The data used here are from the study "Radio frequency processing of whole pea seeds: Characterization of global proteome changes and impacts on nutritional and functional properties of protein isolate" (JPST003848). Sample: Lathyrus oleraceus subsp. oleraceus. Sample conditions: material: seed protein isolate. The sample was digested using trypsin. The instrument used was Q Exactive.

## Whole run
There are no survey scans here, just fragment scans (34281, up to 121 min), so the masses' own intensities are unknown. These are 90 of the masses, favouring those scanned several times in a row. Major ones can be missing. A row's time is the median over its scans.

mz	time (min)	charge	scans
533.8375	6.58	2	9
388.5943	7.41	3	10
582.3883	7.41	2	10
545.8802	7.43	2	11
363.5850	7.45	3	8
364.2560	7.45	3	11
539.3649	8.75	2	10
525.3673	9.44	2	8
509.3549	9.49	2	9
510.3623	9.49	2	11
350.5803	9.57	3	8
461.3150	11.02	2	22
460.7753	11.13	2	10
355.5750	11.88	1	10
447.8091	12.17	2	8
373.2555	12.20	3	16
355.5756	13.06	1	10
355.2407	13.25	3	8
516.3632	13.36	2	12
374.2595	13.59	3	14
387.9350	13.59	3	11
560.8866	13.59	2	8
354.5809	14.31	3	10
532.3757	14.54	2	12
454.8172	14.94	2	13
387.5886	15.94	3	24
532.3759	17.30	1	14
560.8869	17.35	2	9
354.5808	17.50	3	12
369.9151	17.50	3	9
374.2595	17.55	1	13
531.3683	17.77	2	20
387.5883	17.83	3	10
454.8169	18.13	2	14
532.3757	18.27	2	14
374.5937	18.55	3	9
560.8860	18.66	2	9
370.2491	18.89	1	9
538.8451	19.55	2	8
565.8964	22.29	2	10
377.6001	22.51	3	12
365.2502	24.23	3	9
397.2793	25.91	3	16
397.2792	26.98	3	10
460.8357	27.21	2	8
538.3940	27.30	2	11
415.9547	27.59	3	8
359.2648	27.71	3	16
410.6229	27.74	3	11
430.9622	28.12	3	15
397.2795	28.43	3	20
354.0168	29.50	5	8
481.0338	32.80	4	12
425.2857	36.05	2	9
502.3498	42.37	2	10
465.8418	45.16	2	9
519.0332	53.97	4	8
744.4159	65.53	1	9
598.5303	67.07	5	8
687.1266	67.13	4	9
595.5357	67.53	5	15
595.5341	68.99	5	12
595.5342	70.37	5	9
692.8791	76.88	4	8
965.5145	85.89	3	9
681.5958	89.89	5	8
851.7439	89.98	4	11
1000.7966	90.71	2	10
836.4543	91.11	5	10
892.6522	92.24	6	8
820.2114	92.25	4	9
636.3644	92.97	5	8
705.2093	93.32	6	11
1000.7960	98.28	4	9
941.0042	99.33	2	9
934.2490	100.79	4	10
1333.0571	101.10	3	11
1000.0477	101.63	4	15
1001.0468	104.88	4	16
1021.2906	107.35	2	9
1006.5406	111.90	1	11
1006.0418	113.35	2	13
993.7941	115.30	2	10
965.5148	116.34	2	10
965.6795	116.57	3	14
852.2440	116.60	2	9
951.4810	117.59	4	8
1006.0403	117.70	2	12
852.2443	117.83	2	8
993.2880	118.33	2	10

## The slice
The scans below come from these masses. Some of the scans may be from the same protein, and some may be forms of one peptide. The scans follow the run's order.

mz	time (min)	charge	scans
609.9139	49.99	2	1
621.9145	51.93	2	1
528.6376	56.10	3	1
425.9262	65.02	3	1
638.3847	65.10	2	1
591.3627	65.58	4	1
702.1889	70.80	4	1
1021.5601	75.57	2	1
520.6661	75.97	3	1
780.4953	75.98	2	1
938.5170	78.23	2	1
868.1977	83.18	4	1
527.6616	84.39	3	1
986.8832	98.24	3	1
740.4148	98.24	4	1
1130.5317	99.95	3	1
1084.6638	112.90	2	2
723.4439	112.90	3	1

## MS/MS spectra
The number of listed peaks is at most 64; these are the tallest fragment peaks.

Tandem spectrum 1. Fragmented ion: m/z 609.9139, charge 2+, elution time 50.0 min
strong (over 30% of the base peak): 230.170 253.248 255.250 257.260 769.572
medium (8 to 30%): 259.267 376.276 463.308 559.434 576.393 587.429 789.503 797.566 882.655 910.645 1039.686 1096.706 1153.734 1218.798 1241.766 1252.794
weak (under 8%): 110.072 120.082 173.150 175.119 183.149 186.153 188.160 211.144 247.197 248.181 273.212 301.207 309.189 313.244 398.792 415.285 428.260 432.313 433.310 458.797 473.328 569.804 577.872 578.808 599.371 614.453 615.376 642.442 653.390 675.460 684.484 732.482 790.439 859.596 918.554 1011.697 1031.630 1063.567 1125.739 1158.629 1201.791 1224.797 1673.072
Best match: unidentified
Several fragments fit a peptide of similar m/z: [TMT6plex]-K[TMT6plex]PIIEGGVISK[TMT6plex] [z=3] - y1 at 376.276, y2 at 463.308, y3 at 576.393, y4 at 675.460, b2 at 684.484, y5 at 732.482, y6 at 789.503, b3 at 797.566, b4 at 910.645, y8 at 1031.630, b5 at 1039.686, b6 at 1096.706, b7 at 1153.734, y10 at 1241.766

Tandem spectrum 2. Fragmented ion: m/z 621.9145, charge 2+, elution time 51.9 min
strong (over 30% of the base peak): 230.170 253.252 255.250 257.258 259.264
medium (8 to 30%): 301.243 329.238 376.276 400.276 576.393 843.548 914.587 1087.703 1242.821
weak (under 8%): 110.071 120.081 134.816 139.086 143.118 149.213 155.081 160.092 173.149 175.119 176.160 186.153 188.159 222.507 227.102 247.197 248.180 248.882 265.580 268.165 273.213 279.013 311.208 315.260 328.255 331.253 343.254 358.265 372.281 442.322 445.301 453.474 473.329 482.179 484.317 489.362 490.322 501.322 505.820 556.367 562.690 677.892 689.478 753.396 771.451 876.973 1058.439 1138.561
Best match: [TMT6plex]-VAPGISLK[TMT6plex] [0.85] or none of these [0.15]
Fragment annotation: whole tag at 230.170, precursor at 1242.821, y1 at 376.276, b1 at 329.238, y6 at 843.548, a1 at 301.243, b2 at 400.276, y3 at 576.393, y7 at 914.587, a2 at 372.281, y2 at 489.362, y4 at 689.478, int. PGI at 268.165, y1-H2O at 358.265

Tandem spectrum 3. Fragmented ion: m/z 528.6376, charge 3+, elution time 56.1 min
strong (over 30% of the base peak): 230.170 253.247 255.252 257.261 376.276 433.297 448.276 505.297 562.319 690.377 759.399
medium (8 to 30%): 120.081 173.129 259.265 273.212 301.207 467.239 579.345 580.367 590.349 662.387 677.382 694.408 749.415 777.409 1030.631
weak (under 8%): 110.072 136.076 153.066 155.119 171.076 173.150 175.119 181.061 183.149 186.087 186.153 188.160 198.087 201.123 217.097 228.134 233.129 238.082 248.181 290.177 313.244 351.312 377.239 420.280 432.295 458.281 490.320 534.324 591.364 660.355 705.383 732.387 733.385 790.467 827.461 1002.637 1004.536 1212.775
Best match: [TMT6plex]-AFGGQSLNFGK[TMT6plex] [0.99]
Fragment annotation: y2 at 433.297, b4 at 562.319, whole tag at 230.170, b3 at 505.297, b6-H2O at 759.399, b5 at 690.377, y1 at 376.276, b2 at 448.276, y3 at 580.367, b1 at 301.207, Imm-F at 120.081, b6 at 777.409, y4 at 694.408, a5 at 662.387, y4-NH3 at 677.382, a6 at 749.415, int. SL-CO at 173.129, a1 at 273.212, a2 at 420.280, a4 at 534.324, b8 at 1004.536, int. GQ at 186.087, y5-NH3 at 790.467, int. SL at 201.123, int. LN at 228.134

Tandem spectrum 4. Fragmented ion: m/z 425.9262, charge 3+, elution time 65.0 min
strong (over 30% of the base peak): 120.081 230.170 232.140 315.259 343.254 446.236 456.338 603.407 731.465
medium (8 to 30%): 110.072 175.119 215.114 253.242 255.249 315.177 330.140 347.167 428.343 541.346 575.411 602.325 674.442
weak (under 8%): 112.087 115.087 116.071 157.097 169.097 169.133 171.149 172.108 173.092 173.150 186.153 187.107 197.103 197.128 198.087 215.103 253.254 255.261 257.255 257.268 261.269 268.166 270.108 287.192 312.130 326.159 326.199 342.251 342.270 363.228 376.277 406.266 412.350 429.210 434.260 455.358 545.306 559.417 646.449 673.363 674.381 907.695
Best match: [TMT6plex]-LLFAGVVDGR [0.50] or [TMT6plex]-LIFAGVVDGR [0.50]
Mass alone cannot separate the I and L versions.
Fragment annotation (first sequence): y2 at 232.140, b2 at 456.338, b1 at 343.254, b3 at 603.407, Imm-F at 120.081, whole tag at 230.170, b5 at 731.465, y4 at 446.236, a1 at 315.259, y3 at 347.167, y6 at 602.325, b4 at 674.442, a2 at 428.343, y1 at 175.119, a3 at 575.411, y2-NH3 at 215.114, y3-NH3 at 330.140, y5 at 545.306, Imm-R-NH3 at 112.087, y7 at 673.363, int. GV at 157.097, y4-NH3 at 429.210, a4 at 646.449, int. VD at 215.103, int. VD-CO at 187.107

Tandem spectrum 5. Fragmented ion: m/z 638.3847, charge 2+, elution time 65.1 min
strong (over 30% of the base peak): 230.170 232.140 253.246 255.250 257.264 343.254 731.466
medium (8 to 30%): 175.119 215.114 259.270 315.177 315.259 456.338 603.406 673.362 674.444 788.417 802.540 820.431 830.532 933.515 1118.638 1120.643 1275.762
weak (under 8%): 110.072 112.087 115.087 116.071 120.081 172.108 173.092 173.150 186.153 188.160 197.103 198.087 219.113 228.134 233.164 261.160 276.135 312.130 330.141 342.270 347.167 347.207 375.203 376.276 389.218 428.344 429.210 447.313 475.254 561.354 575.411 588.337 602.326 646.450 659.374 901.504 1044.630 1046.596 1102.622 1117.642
Best match: [TMT6plex]-LLFAGVVDGR [0.50] or [TMT6plex]-LIFAGVVDGR [0.50]
Mass alone cannot separate the I and L versions.
Fragment annotation (first sequence): y2 at 232.140, whole tag at 230.170, b1 at 343.254, b5 at 731.466, b2 at 456.338, precursor at 1275.762, a1 at 315.259, b3 at 603.406, y8 at 820.431, y9 at 933.515, b4 at 674.444, b6 at 830.532, y1 at 175.119, y2-NH3 at 215.114, y7 at 673.362, a6 at 802.540, b8 at 1044.630, a2 at 428.344, Imm-R-NH3 at 112.087, y3-NH3 at 330.141, int. FAG at 276.135, int. FAGV at 375.203, a3 at 575.411, y6 at 602.326, int. AGV at 228.134, y3 at 347.167, Imm-F at 120.081, int. LF at 261.160, int. LFAG at 389.218, int. LF-CO at 233.164, y4-NH3 at 429.210, a4 at 646.450, int. FA at 219.113

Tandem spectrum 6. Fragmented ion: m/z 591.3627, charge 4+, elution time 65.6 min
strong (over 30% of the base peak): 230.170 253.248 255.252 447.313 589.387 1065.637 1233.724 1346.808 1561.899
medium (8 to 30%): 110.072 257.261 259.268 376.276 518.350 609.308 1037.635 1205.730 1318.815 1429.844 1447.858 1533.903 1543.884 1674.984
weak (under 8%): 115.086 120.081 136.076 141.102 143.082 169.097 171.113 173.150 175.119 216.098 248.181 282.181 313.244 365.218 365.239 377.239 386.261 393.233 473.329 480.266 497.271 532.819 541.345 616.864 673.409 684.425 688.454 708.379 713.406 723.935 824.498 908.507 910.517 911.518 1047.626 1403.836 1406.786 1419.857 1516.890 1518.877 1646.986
Best match: [TMT6plex]-YSEVK[TMT6plex]PALTNLVAAAK[TMT6plex] [0.99]
Fragment annotation: b10 at 1561.899, b5 at 1065.637, b7 at 1233.724, y4 at 589.387, whole tag at 230.170, b8 at 1346.808, y2 at 447.313, b9 at 1447.858, b9-H2O at 1429.844, y1 at 376.276, y3 at 518.350, a10 at 1533.903, b11 at 1674.984, b10-H2O at 1543.884, a5 at 1037.635, a8 at 1318.815, a7 at 1205.730, b3 at 609.308, int. PA at 169.097, a11 at 1646.986, b4 at 708.379, a9 at 1419.857, y5 at 688.454, b5-H2O at 1047.626, int. AA-CO at 115.086, b1 at 393.233, int. AA at 143.082, int. PA-CO at 141.102, Imm-Y at 136.076, b2 at 480.266, int. PAL at 282.181, a1 at 365.239, int. SEVK[TMT6plex] at 673.409, int. VA at 171.113, int. TN at 216.098, int. PALTN at 497.271

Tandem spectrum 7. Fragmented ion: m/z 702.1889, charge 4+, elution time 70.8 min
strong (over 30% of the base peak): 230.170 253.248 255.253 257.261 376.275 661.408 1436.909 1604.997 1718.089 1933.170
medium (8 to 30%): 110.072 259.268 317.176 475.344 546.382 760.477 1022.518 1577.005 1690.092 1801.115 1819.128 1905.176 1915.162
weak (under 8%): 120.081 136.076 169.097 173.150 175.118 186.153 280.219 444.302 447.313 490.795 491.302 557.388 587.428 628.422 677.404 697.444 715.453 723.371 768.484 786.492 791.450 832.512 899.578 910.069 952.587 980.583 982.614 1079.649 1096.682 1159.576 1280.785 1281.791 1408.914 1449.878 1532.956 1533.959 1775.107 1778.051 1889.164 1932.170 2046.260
Best match: [TMT6plex]-K[TMT6plex]YTEVK[TMT6plex]PALTNLVDAVK[TMT6plex] [0.99]
Fragment annotation: b11 at 1933.170, whole tag at 230.170, b8 at 1604.997, y1 at 376.275, b6 at 1436.909, b9 at 1718.089, y4 at 661.408, y3 at 546.382, b10 at 1819.128, a8 at 1577.005, y2 at 475.344, a9 at 1690.092, b11-H2O at 1915.162, b10-H2O at 1801.115, y5 at 760.477, a11 at 1905.176, b5 at 1079.649, a4 at 952.587, a6 at 1408.914, b4++ at 490.795, b7 at 1533.959, b12 at 2046.260, b4 at 980.583, Imm-Y at 136.076, b1 at 587.428, int. PA at 169.097, b10++ at 910.069

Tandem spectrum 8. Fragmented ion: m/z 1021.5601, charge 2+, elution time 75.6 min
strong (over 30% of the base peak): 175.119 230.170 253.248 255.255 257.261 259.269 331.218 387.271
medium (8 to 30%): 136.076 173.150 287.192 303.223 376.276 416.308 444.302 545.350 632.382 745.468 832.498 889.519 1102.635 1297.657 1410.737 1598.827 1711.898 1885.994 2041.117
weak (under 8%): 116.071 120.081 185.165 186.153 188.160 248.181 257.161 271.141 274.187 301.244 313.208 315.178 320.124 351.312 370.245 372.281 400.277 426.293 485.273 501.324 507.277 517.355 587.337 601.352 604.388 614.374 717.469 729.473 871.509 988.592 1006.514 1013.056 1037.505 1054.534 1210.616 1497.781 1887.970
Best match: [TMT6plex]-TLTSLSGVNAYGFDLVR [0.99]
Fragment annotation: whole tag at 230.170, y3 at 387.271, b1 at 331.218, y1 at 175.119, b4 at 632.382, b2 at 444.302, a1 at 303.223, b7 at 889.519, y12 at 1297.657, b3 at 545.350, y16 at 1711.898, y15 at 1598.827, a2 at 416.308, Imm-Y at 136.076, y13 at 1410.737, b6 at 832.498, b5 at 745.468, b9 at 1102.635, y14 at 1497.781, y9 at 1054.534, a4 at 604.388, Imm-F at 120.081, b8 at 988.592, y4-NH3 at 485.273, y2-NH3 at 257.161, y11 at 1210.616, b4-H2O at 614.374, a5 at 717.469, int. GFD at 320.124, a3 at 517.355, y2 at 274.187, y9-NH3 at 1037.505, y3-NH3 at 370.245, b2-H2O at 426.293, b7-H2O at 871.509, precursor-NH3++ at 1013.056, int. GVN at 271.141

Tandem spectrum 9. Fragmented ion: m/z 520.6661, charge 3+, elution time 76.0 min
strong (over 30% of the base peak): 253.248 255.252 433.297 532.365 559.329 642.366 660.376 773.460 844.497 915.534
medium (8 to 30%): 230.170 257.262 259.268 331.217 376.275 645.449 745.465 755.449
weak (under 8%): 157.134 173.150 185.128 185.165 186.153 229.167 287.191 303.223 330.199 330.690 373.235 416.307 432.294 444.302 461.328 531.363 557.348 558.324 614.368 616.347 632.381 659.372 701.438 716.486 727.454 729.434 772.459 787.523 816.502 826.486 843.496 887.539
Best match: [TMT6plex]-TLDTLAAIVGK[TMT6plex] [0.99]
Fragment annotation: y2 at 433.297, b4 at 660.376, b5 at 773.460, y3 at 532.365, b6 at 844.497, b3 at 559.329, b7 at 915.534, b4-H2O at 642.366, whole tag at 230.170, y1 at 376.275, b5-H2O at 755.449, a5 at 745.465, y4 at 645.449, b1 at 331.217, b2 at 444.302, a4 at 632.381, int. LA-CO at 157.134, y5 at 716.486, a6 at 816.502, a7 at 887.539, int. LA at 185.128, a1 at 303.223, y6 at 787.523, a2 at 416.307, b6-H2O at 826.486

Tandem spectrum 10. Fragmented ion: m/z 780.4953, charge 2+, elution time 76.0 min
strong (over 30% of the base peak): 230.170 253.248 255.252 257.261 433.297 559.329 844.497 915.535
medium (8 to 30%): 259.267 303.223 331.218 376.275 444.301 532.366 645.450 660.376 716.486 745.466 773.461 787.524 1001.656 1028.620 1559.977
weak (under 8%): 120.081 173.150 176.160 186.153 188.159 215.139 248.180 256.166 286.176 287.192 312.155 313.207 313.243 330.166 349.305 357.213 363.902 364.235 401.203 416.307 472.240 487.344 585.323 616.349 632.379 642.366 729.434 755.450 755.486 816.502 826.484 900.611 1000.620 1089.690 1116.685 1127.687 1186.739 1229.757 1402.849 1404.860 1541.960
Same neutral mass as scan 9, at another charge and at about the same time. The peaks in common include that scan's b6, b7, y1, y2, y3, y4, y5 and y6.
Best match: [TMT6plex]-TLDTLAAIVGK[TMT6plex] [0.99]
Fragment annotation: b3 at 559.329, whole tag at 230.170, b7 at 915.535, b6 at 844.497, y2 at 433.297, precursor at 1559.977, b4 at 660.376, b5 at 773.461, y3 at 532.366, b1 at 331.218, y6 at 787.524, y5 at 716.486, b8 at 1028.620, y1 at 376.275, y4 at 645.450, b2 at 444.301, y8 at 1001.656, a1 at 303.223, a5 at 745.466, b5-H2O at 755.450, b4-H2O at 642.366, y7 at 900.611, a4 at 632.379, b9 at 1127.687, a2 at 416.307, int. LDT at 330.166, y9 at 1116.685, a6 at 816.502, int. LAA at 256.166, y10 at 1229.757, int. LDT-H2O at 312.155, int. TL at 215.139, b6-H2O at 826.484, int. DTLA at 401.203, int. TLAA at 357.213, a8 at 1000.620, int. TLA at 286.176

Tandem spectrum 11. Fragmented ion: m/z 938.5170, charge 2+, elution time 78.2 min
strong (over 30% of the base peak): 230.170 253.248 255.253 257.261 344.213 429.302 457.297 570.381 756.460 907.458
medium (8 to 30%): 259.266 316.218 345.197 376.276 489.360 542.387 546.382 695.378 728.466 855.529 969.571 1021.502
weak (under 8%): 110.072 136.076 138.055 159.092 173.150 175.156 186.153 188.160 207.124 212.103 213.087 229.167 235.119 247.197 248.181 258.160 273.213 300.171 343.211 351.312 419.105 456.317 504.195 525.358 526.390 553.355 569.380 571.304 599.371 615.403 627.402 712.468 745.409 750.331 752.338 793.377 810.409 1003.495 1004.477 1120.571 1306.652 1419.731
Best match: [+229.1629]-NILWVNPDC[+45.9877]GLK[+229.1629] [0.90]
Fragment annotation: b1 at 344.213, b3 at 570.381, b2 at 457.297, whole tag at 230.170, y6 at 907.458, a2 at 429.302, b4 at 756.460, y4 at 695.378, y1 at 376.276, a1 at 316.218, a4 at 728.466, y7 at 1021.502, b5 at 855.529, b6 at 969.571, y3 at 546.382, a3 at 542.387, y2 at 489.360, y8 at 1120.571, y5 at 810.409, Imm-W at 159.092, int. LW at 300.171, y9 at 1306.652, int. PD at 213.087, y7-NH3 at 1004.477, y5-NH3 at 793.377, y10 at 1419.731, int. NP at 212.103, b3-NH3 at 553.355, y7-H2O at 1003.495, int. PDC[+45.9877]G at 419.105

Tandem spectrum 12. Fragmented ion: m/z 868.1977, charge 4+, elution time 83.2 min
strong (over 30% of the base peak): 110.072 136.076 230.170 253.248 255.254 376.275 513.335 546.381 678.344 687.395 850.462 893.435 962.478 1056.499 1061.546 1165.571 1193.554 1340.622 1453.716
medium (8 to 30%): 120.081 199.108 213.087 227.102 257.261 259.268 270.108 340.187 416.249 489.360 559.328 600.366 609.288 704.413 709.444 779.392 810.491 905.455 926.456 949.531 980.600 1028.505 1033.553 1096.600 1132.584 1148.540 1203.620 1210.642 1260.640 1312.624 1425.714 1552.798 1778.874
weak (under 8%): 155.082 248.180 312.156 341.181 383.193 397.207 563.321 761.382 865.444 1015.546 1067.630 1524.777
Best match: [TMT6plex]-WFDTNYHFIVPELGPDVNFVYSSHK[TMT6plex] [0.99]
Fragment annotation: b6 at 1056.499, Imm-H at 110.072, b7 at 1193.554, b5 at 893.435, y1 at 376.275, b8 at 1340.622, Imm-Y at 136.076, y5 at 850.462, y4 at 687.395, whole tag at 230.170, b9 at 1453.716, y2 at 513.335, b3 at 678.344, a6 at 1028.505, y3 at 600.366, int. PE at 227.102, int. GPD at 270.108, int. PD at 213.087, Imm-F at 120.081, y6 at 949.531, a8 at 1312.624, y8 at 1210.642, int. PE-CO at 199.108, b4 at 779.392, int. PEL at 340.187, b1 at 416.249, b12 at 1778.874, y7 at 1096.600, int. PELGPD at 609.288, a9 at 1425.714, a5 at 865.444, int. GP at 155.082, int. PDV at 312.156, int. PELG at 397.207, b2 at 563.321, b4-H2O at 761.382, int. LGPD at 383.193

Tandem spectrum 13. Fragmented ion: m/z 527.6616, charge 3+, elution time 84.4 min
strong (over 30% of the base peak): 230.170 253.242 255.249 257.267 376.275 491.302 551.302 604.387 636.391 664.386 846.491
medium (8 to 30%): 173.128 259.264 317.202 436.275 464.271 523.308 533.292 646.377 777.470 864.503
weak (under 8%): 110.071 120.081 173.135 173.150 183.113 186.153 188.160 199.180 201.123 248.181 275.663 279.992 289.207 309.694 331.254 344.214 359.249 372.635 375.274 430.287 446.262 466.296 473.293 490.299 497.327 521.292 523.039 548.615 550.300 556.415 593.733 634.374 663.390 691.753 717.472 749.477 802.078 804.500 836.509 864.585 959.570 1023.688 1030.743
Best match: [TMT6plex]-SFSLLSLIDK[TMT6plex] [0.99]
Fragment annotation: b3 at 551.302, y2 at 491.302, b4 at 664.386, y1 at 376.275, y3 at 604.387, b6-H2O at 846.491, whole tag at 230.170, a4 at 636.391, b5 at 777.470, b3-H2O at 533.292, b2 at 464.271, b6 at 864.503, a3 at 523.308, b4-H2O at 646.377, b1 at 317.202, int. SL-CO at 173.128, a2 at 436.275, y5 at 804.500, int. SL at 201.123, a5 at 749.477, y4 at 717.472, int. SL-H2O at 183.113, b7-H2O at 959.570, a6 at 836.509, y2-H2O at 473.293, a1 at 289.207, Imm-F at 120.081, y1-NH3 at 359.249, b2-H2O at 446.262

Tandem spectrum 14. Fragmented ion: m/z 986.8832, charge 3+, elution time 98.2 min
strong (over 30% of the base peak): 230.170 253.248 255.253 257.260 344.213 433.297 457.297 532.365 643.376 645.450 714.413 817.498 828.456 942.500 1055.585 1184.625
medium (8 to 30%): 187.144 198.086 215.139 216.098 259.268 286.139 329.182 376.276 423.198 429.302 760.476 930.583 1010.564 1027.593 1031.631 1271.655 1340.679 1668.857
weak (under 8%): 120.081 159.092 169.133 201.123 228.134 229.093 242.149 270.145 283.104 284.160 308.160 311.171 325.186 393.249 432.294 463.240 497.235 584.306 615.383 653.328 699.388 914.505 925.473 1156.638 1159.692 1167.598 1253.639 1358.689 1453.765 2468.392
Best match: [TMT6plex]-NIWANNLESSLNTLQTLGDIVGK[TMT6plex] [0.99]
Fragment annotation: b6 at 942.500, y2 at 433.297, b7 at 1055.585, y3 at 532.365, y6 at 817.498, b2 at 457.297, b3 at 643.376, whole tag at 230.170, b4 at 714.413, b5 at 828.456, y4 at 645.450, b8 at 1184.625, b1 at 344.213, y1 at 376.276, y7 at 930.583, y5 at 760.476, y8 at 1031.631, int. NT at 216.098, int. NT-H2O at 198.086, a2 at 429.302, b10-H2O at 1340.679, b9 at 1271.655, int. LGD at 286.139, int. TL-CO at 187.144, int. LNT at 329.182, b13-H2O at 1668.857, int. TL at 215.139, a7 at 1027.593, b10 at 1358.689, a6 at 914.505, b9-H2O at 1253.639, int. LNT-H2O at 311.171, b11-H2O at 1453.765, int. SL at 201.123, int. NL at 228.134, b6-NH3 at 925.473, y9 at 1159.692, Imm-W at 159.092, a3 at 615.383, int. NN at 229.093, a8 at 1156.638, int. LQ at 242.149, b8-NH3 at 1167.598

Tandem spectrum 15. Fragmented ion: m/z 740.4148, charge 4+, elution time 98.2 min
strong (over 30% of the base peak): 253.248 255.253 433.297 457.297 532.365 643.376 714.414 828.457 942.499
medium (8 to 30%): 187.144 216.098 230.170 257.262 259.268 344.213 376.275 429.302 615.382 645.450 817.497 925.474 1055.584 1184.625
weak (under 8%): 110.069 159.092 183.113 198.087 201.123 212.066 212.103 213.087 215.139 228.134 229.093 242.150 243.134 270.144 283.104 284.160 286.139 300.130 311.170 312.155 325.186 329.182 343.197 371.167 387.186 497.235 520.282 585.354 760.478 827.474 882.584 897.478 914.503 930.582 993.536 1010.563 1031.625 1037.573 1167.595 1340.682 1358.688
The same neutral mass as scan 14, at another charge and at about the same time. The peaks in common include scan 14's y1, y2, y3, y4, y5, y6, y7 and y8.
Best match: [TMT6plex]-NIWANNLESSLNTLQTLGDIVGK[TMT6plex] [0.99]
Fragment annotation: y2 at 433.297, y3 at 532.365, b6 at 942.499, b2 at 457.297, b3 at 643.376, b4 at 714.414, b5 at 828.457, y6 at 817.497, b7 at 1055.584, whole tag at 230.170, b1 at 344.213, y1 at 376.275, b6-NH3 at 925.474, y4 at 645.450, b8 at 1184.625, a2 at 429.302, int. NT at 216.098, a3 at 615.382, int. TL-CO at 187.144, a6 at 914.503, Imm-W at 159.092, int. LGD at 286.139, y8 at 1031.625, int. LNT-H2O at 311.170, y5 at 760.478, int. TL at 215.139, int. LNT at 329.182, int. SL at 201.123, y7 at 930.582, int. NT-H2O at 198.087, int. NN at 229.093, int. NL at 228.134, b8-NH3 at 1167.595, int. TLQ-H2O at 325.186, b10 at 1358.688, int. LQ at 242.150, int. SL-H2O at 183.113, b10-H2O at 1340.682, int. TLGD at 387.186, int. TLQ at 343.197, b7-H2O at 1037.573, int. ANN at 300.130, int. LE at 243.134

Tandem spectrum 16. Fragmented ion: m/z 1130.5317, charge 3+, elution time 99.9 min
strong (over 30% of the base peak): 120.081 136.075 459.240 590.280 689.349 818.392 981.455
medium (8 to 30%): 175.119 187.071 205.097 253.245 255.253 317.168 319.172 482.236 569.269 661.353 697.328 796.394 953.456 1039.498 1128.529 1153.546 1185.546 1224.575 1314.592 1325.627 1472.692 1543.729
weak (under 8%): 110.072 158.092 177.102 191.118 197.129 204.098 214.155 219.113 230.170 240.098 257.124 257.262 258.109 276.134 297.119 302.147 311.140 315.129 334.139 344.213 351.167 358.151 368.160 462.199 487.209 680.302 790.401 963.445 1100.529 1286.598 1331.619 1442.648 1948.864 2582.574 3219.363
Best match: [TMT6plex]-NDMVEYFGEQLSGFAFTANGWVQSYGSR [0.99]
Fragment annotation: b5 at 818.392, b6 at 981.455, Imm-F at 120.081, b4 at 689.349, b2 at 459.240, b3 at 590.280, Imm-Y at 136.075, b7 at 1128.529, y12 at 1325.627, y6 at 697.328, y5 at 569.269, b8 at 1185.546, y7 at 796.394, y10 at 1153.546, b9 at 1314.592, a6 at 953.456, int. GE at 187.071, int. FG at 205.097, y11 at 1224.575, y3 at 319.172, y13 at 1472.692, a4 at 661.353, y4 at 482.236, y9 at 1039.498, y1 at 175.119, y14 at 1543.729, a5 at 790.401, b10 at 1442.648, int. FGE at 334.139, int. GEQ at 315.129, y3-NH3 at 302.147, int. EQ-H2O at 240.098, b1 at 344.213, whole tag at 230.170, a7 at 1100.529, int. FG-CO at 177.102, int. NGW at 358.151, y23++ at 1286.598, y1-NH3 at 158.092, int. FA-CO at 191.118, int. FA at 219.113, int. GEQ-H2O at 297.119, int. FGEQ at 462.199, int. EQ at 258.109, int. YFG at 368.160, int. YF at 311.140, y6-NH3 at 680.302, y5-H2O++ at 276.134, b6-H2O at 963.445

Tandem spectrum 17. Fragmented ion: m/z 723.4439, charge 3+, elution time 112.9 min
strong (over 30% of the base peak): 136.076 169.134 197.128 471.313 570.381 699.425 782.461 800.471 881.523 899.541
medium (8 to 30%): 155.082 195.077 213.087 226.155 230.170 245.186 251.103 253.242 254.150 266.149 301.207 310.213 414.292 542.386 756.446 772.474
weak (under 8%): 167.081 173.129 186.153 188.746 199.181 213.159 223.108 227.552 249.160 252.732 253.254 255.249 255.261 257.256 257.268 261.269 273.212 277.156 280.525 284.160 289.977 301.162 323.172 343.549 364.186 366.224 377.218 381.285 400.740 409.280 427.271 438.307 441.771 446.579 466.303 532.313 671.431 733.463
Best match: [TMT6plex]-ALGVETVPVLVGPVSYLLL [0.90]
Fragment annotation: b6-H2O at 782.461, b6 at 800.471, b5 at 699.425, b4 at 570.381, b7 at 899.541, b3 at 471.313, int. VP at 197.128, int. VP-CO at 169.134, b7-H2O at 881.523, Imm-Y at 136.076, int. PVL at 310.213, b1 at 301.207, b2 at 414.292, whole tag at 230.170, a4 at 542.386, int. PVS-H2O at 266.149, a6 at 772.474, int. GP at 155.082, y2 at 245.186, int. VGP at 254.150, int. SY at 251.103, int. VPVL at 409.280, int. PVS at 284.160, int. PVLVG at 466.303, a5 at 671.431, int. SY-CO at 223.108, int. SYL at 364.186, int. YL at 277.156, a1 at 273.212, int. YL-CO at 249.160, int. VL at 213.159

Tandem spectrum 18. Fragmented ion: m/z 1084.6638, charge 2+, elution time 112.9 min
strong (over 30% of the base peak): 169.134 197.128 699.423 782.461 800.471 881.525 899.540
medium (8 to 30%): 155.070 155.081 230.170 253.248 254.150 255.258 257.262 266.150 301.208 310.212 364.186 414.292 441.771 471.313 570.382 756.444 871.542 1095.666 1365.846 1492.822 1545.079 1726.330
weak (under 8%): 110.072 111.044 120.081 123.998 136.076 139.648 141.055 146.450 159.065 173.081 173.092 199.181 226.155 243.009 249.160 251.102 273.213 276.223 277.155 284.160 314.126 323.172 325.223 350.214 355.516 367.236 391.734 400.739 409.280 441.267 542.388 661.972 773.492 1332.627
Same neutral mass as scan 17, in a different charge state and at about the same time. Recurring here: scan 17's b1, b2, b3, b4, b5, b6 and b7.
Best match: [TMT6plex]-ALGVETVPVLVGPVSYLLL [0.85] or none of these [0.15]
Fragment annotation: b7 at 899.540, b6 at 800.471, b6-H2O at 782.461, b5 at 699.423, b7-H2O at 881.525, int. VP at 197.128, int. VP-CO at 169.134, b4 at 570.382, b9 at 1095.666, b3 at 471.313, int. PVL at 310.212, int. GP at 155.081, int. PVS-H2O at 266.150, whole tag at 230.170, b2 at 414.292, int. VGP at 254.150, a7 at 871.542, int. SYL at 364.186, b1 at 301.208, int. SY at 251.102, a1 at 273.213, a4 at 542.388, Imm-Y at 136.076, int. LVGP at 367.236, int. VPVL at 409.280, int. PVS at 284.160, int. YL-CO at 249.160, int. YL at 277.155

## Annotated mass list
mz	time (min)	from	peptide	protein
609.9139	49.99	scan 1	not assigned	-
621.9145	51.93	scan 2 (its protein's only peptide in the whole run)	[TMT6plex]-VAPGISLK[TMT6plex]	Uncharacterized protein (A0A9D5B2L7) (rests on one peptide)
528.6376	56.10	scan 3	[TMT6plex]-AFGGQSLNFGK[TMT6plex]	Succinate dehydrogenase [ubiquinone] flavoprotein subunit, mitochondrial (A0A9D4YG42)
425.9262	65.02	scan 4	[TMT6plex]-LLFAGVVDGR (I or L uncertain)	5-methyltetrahydropteroyltriglutamate--homocysteine S-methyltransferase (A0A068LJH6)
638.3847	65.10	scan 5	[TMT6plex]-LLFAGVVDGR (I or L uncertain)	5-methyltetrahydropteroyltriglutamate--homocysteine S-methyltransferase (A0A068LJH6)
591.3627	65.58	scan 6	[TMT6plex]-YSEVK[TMT6plex]PALTNLVAAAK[TMT6plex]	5-methyltetrahydropteroyltriglutamate--homocysteine S-methyltransferase (A0A068LJH6)
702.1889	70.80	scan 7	[TMT6plex]-K[TMT6plex]YTEVK[TMT6plex]PALTNLVDAVK[TMT6plex]	a variant or close relative of 5-methyltetrahydropteroyltriglutamate--homocysteine S-methyltransferase (A0A068LJH6)
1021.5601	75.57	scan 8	[TMT6plex]-TLTSLSGVNAYGFDLVR	5-methyltetrahydropteroyltriglutamate--homocysteine S-methyltransferase (A0A068LJH6)
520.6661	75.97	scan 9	[TMT6plex]-TLDTLAAIVGK[TMT6plex]	5-methyltetrahydropteroyltriglutamate--homocysteine S-methyltransferase (A0A068LJH6)
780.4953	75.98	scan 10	[TMT6plex]-TLDTLAAIVGK[TMT6plex]	5-methyltetrahydropteroyltriglutamate--homocysteine S-methyltransferase (A0A068LJH6)
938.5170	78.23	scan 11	[+229.1629]-NILWVNPDC[+45.9877]GLK[+229.1629]	5-methyltetrahydropteroyltriglutamate--homocysteine S-methyltransferase (A0A068LJH6)
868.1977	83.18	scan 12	[TMT6plex]-WFDTNYHFIVPELGPDVNFVYSSHK[TMT6plex]	5-methyltetrahydropteroyltriglutamate--homocysteine S-methyltransferase (A0A068LJH6)
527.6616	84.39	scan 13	[TMT6plex]-SFSLLSLIDK[TMT6plex]	a variant or close relative of 5-methyltetrahydropteroyltriglutamate--homocysteine S-methyltransferase (A0A068LJH6)
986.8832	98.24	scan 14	[TMT6plex]-NIWANNLESSLNTLQTLGDIVGK[TMT6plex]	a variant or close relative of 5-methyltetrahydropteroyltriglutamate--homocysteine S-methyltransferase (A0A068LJH6)
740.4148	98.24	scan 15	[TMT6plex]-NIWANNLESSLNTLQTLGDIVGK[TMT6plex]	a variant or close relative of 5-methyltetrahydropteroyltriglutamate--homocysteine S-methyltransferase (A0A068LJH6)
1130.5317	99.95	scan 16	[TMT6plex]-NDMVEYFGEQLSGFAFTANGWVQSYGSR	5-methyltetrahydropteroyltriglutamate--homocysteine S-methyltransferase (A0A068LJH6)
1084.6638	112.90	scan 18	[TMT6plex]-ALGVETVPVLVGPVSYLLL	5-methyltetrahydropteroyltriglutamate--homocysteine S-methyltransferase (A0A068LJH6)
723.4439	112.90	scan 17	[TMT6plex]-ALGVETVPVLVGPVSYLLL	5-methyltetrahydropteroyltriglutamate--homocysteine S-methyltransferase (A0A068LJH6)

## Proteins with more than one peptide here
- Scans 4, 5, 6, 7, 8, 9, 10, 11, 12, 13, 14, 15, 16, 17 and 18: 11 peptides of 5-methyltetrahydropteroyltriglutamate--homocysteine S-methyltransferase (KIW84_032937, A0A068LJH6) or of its close relatives.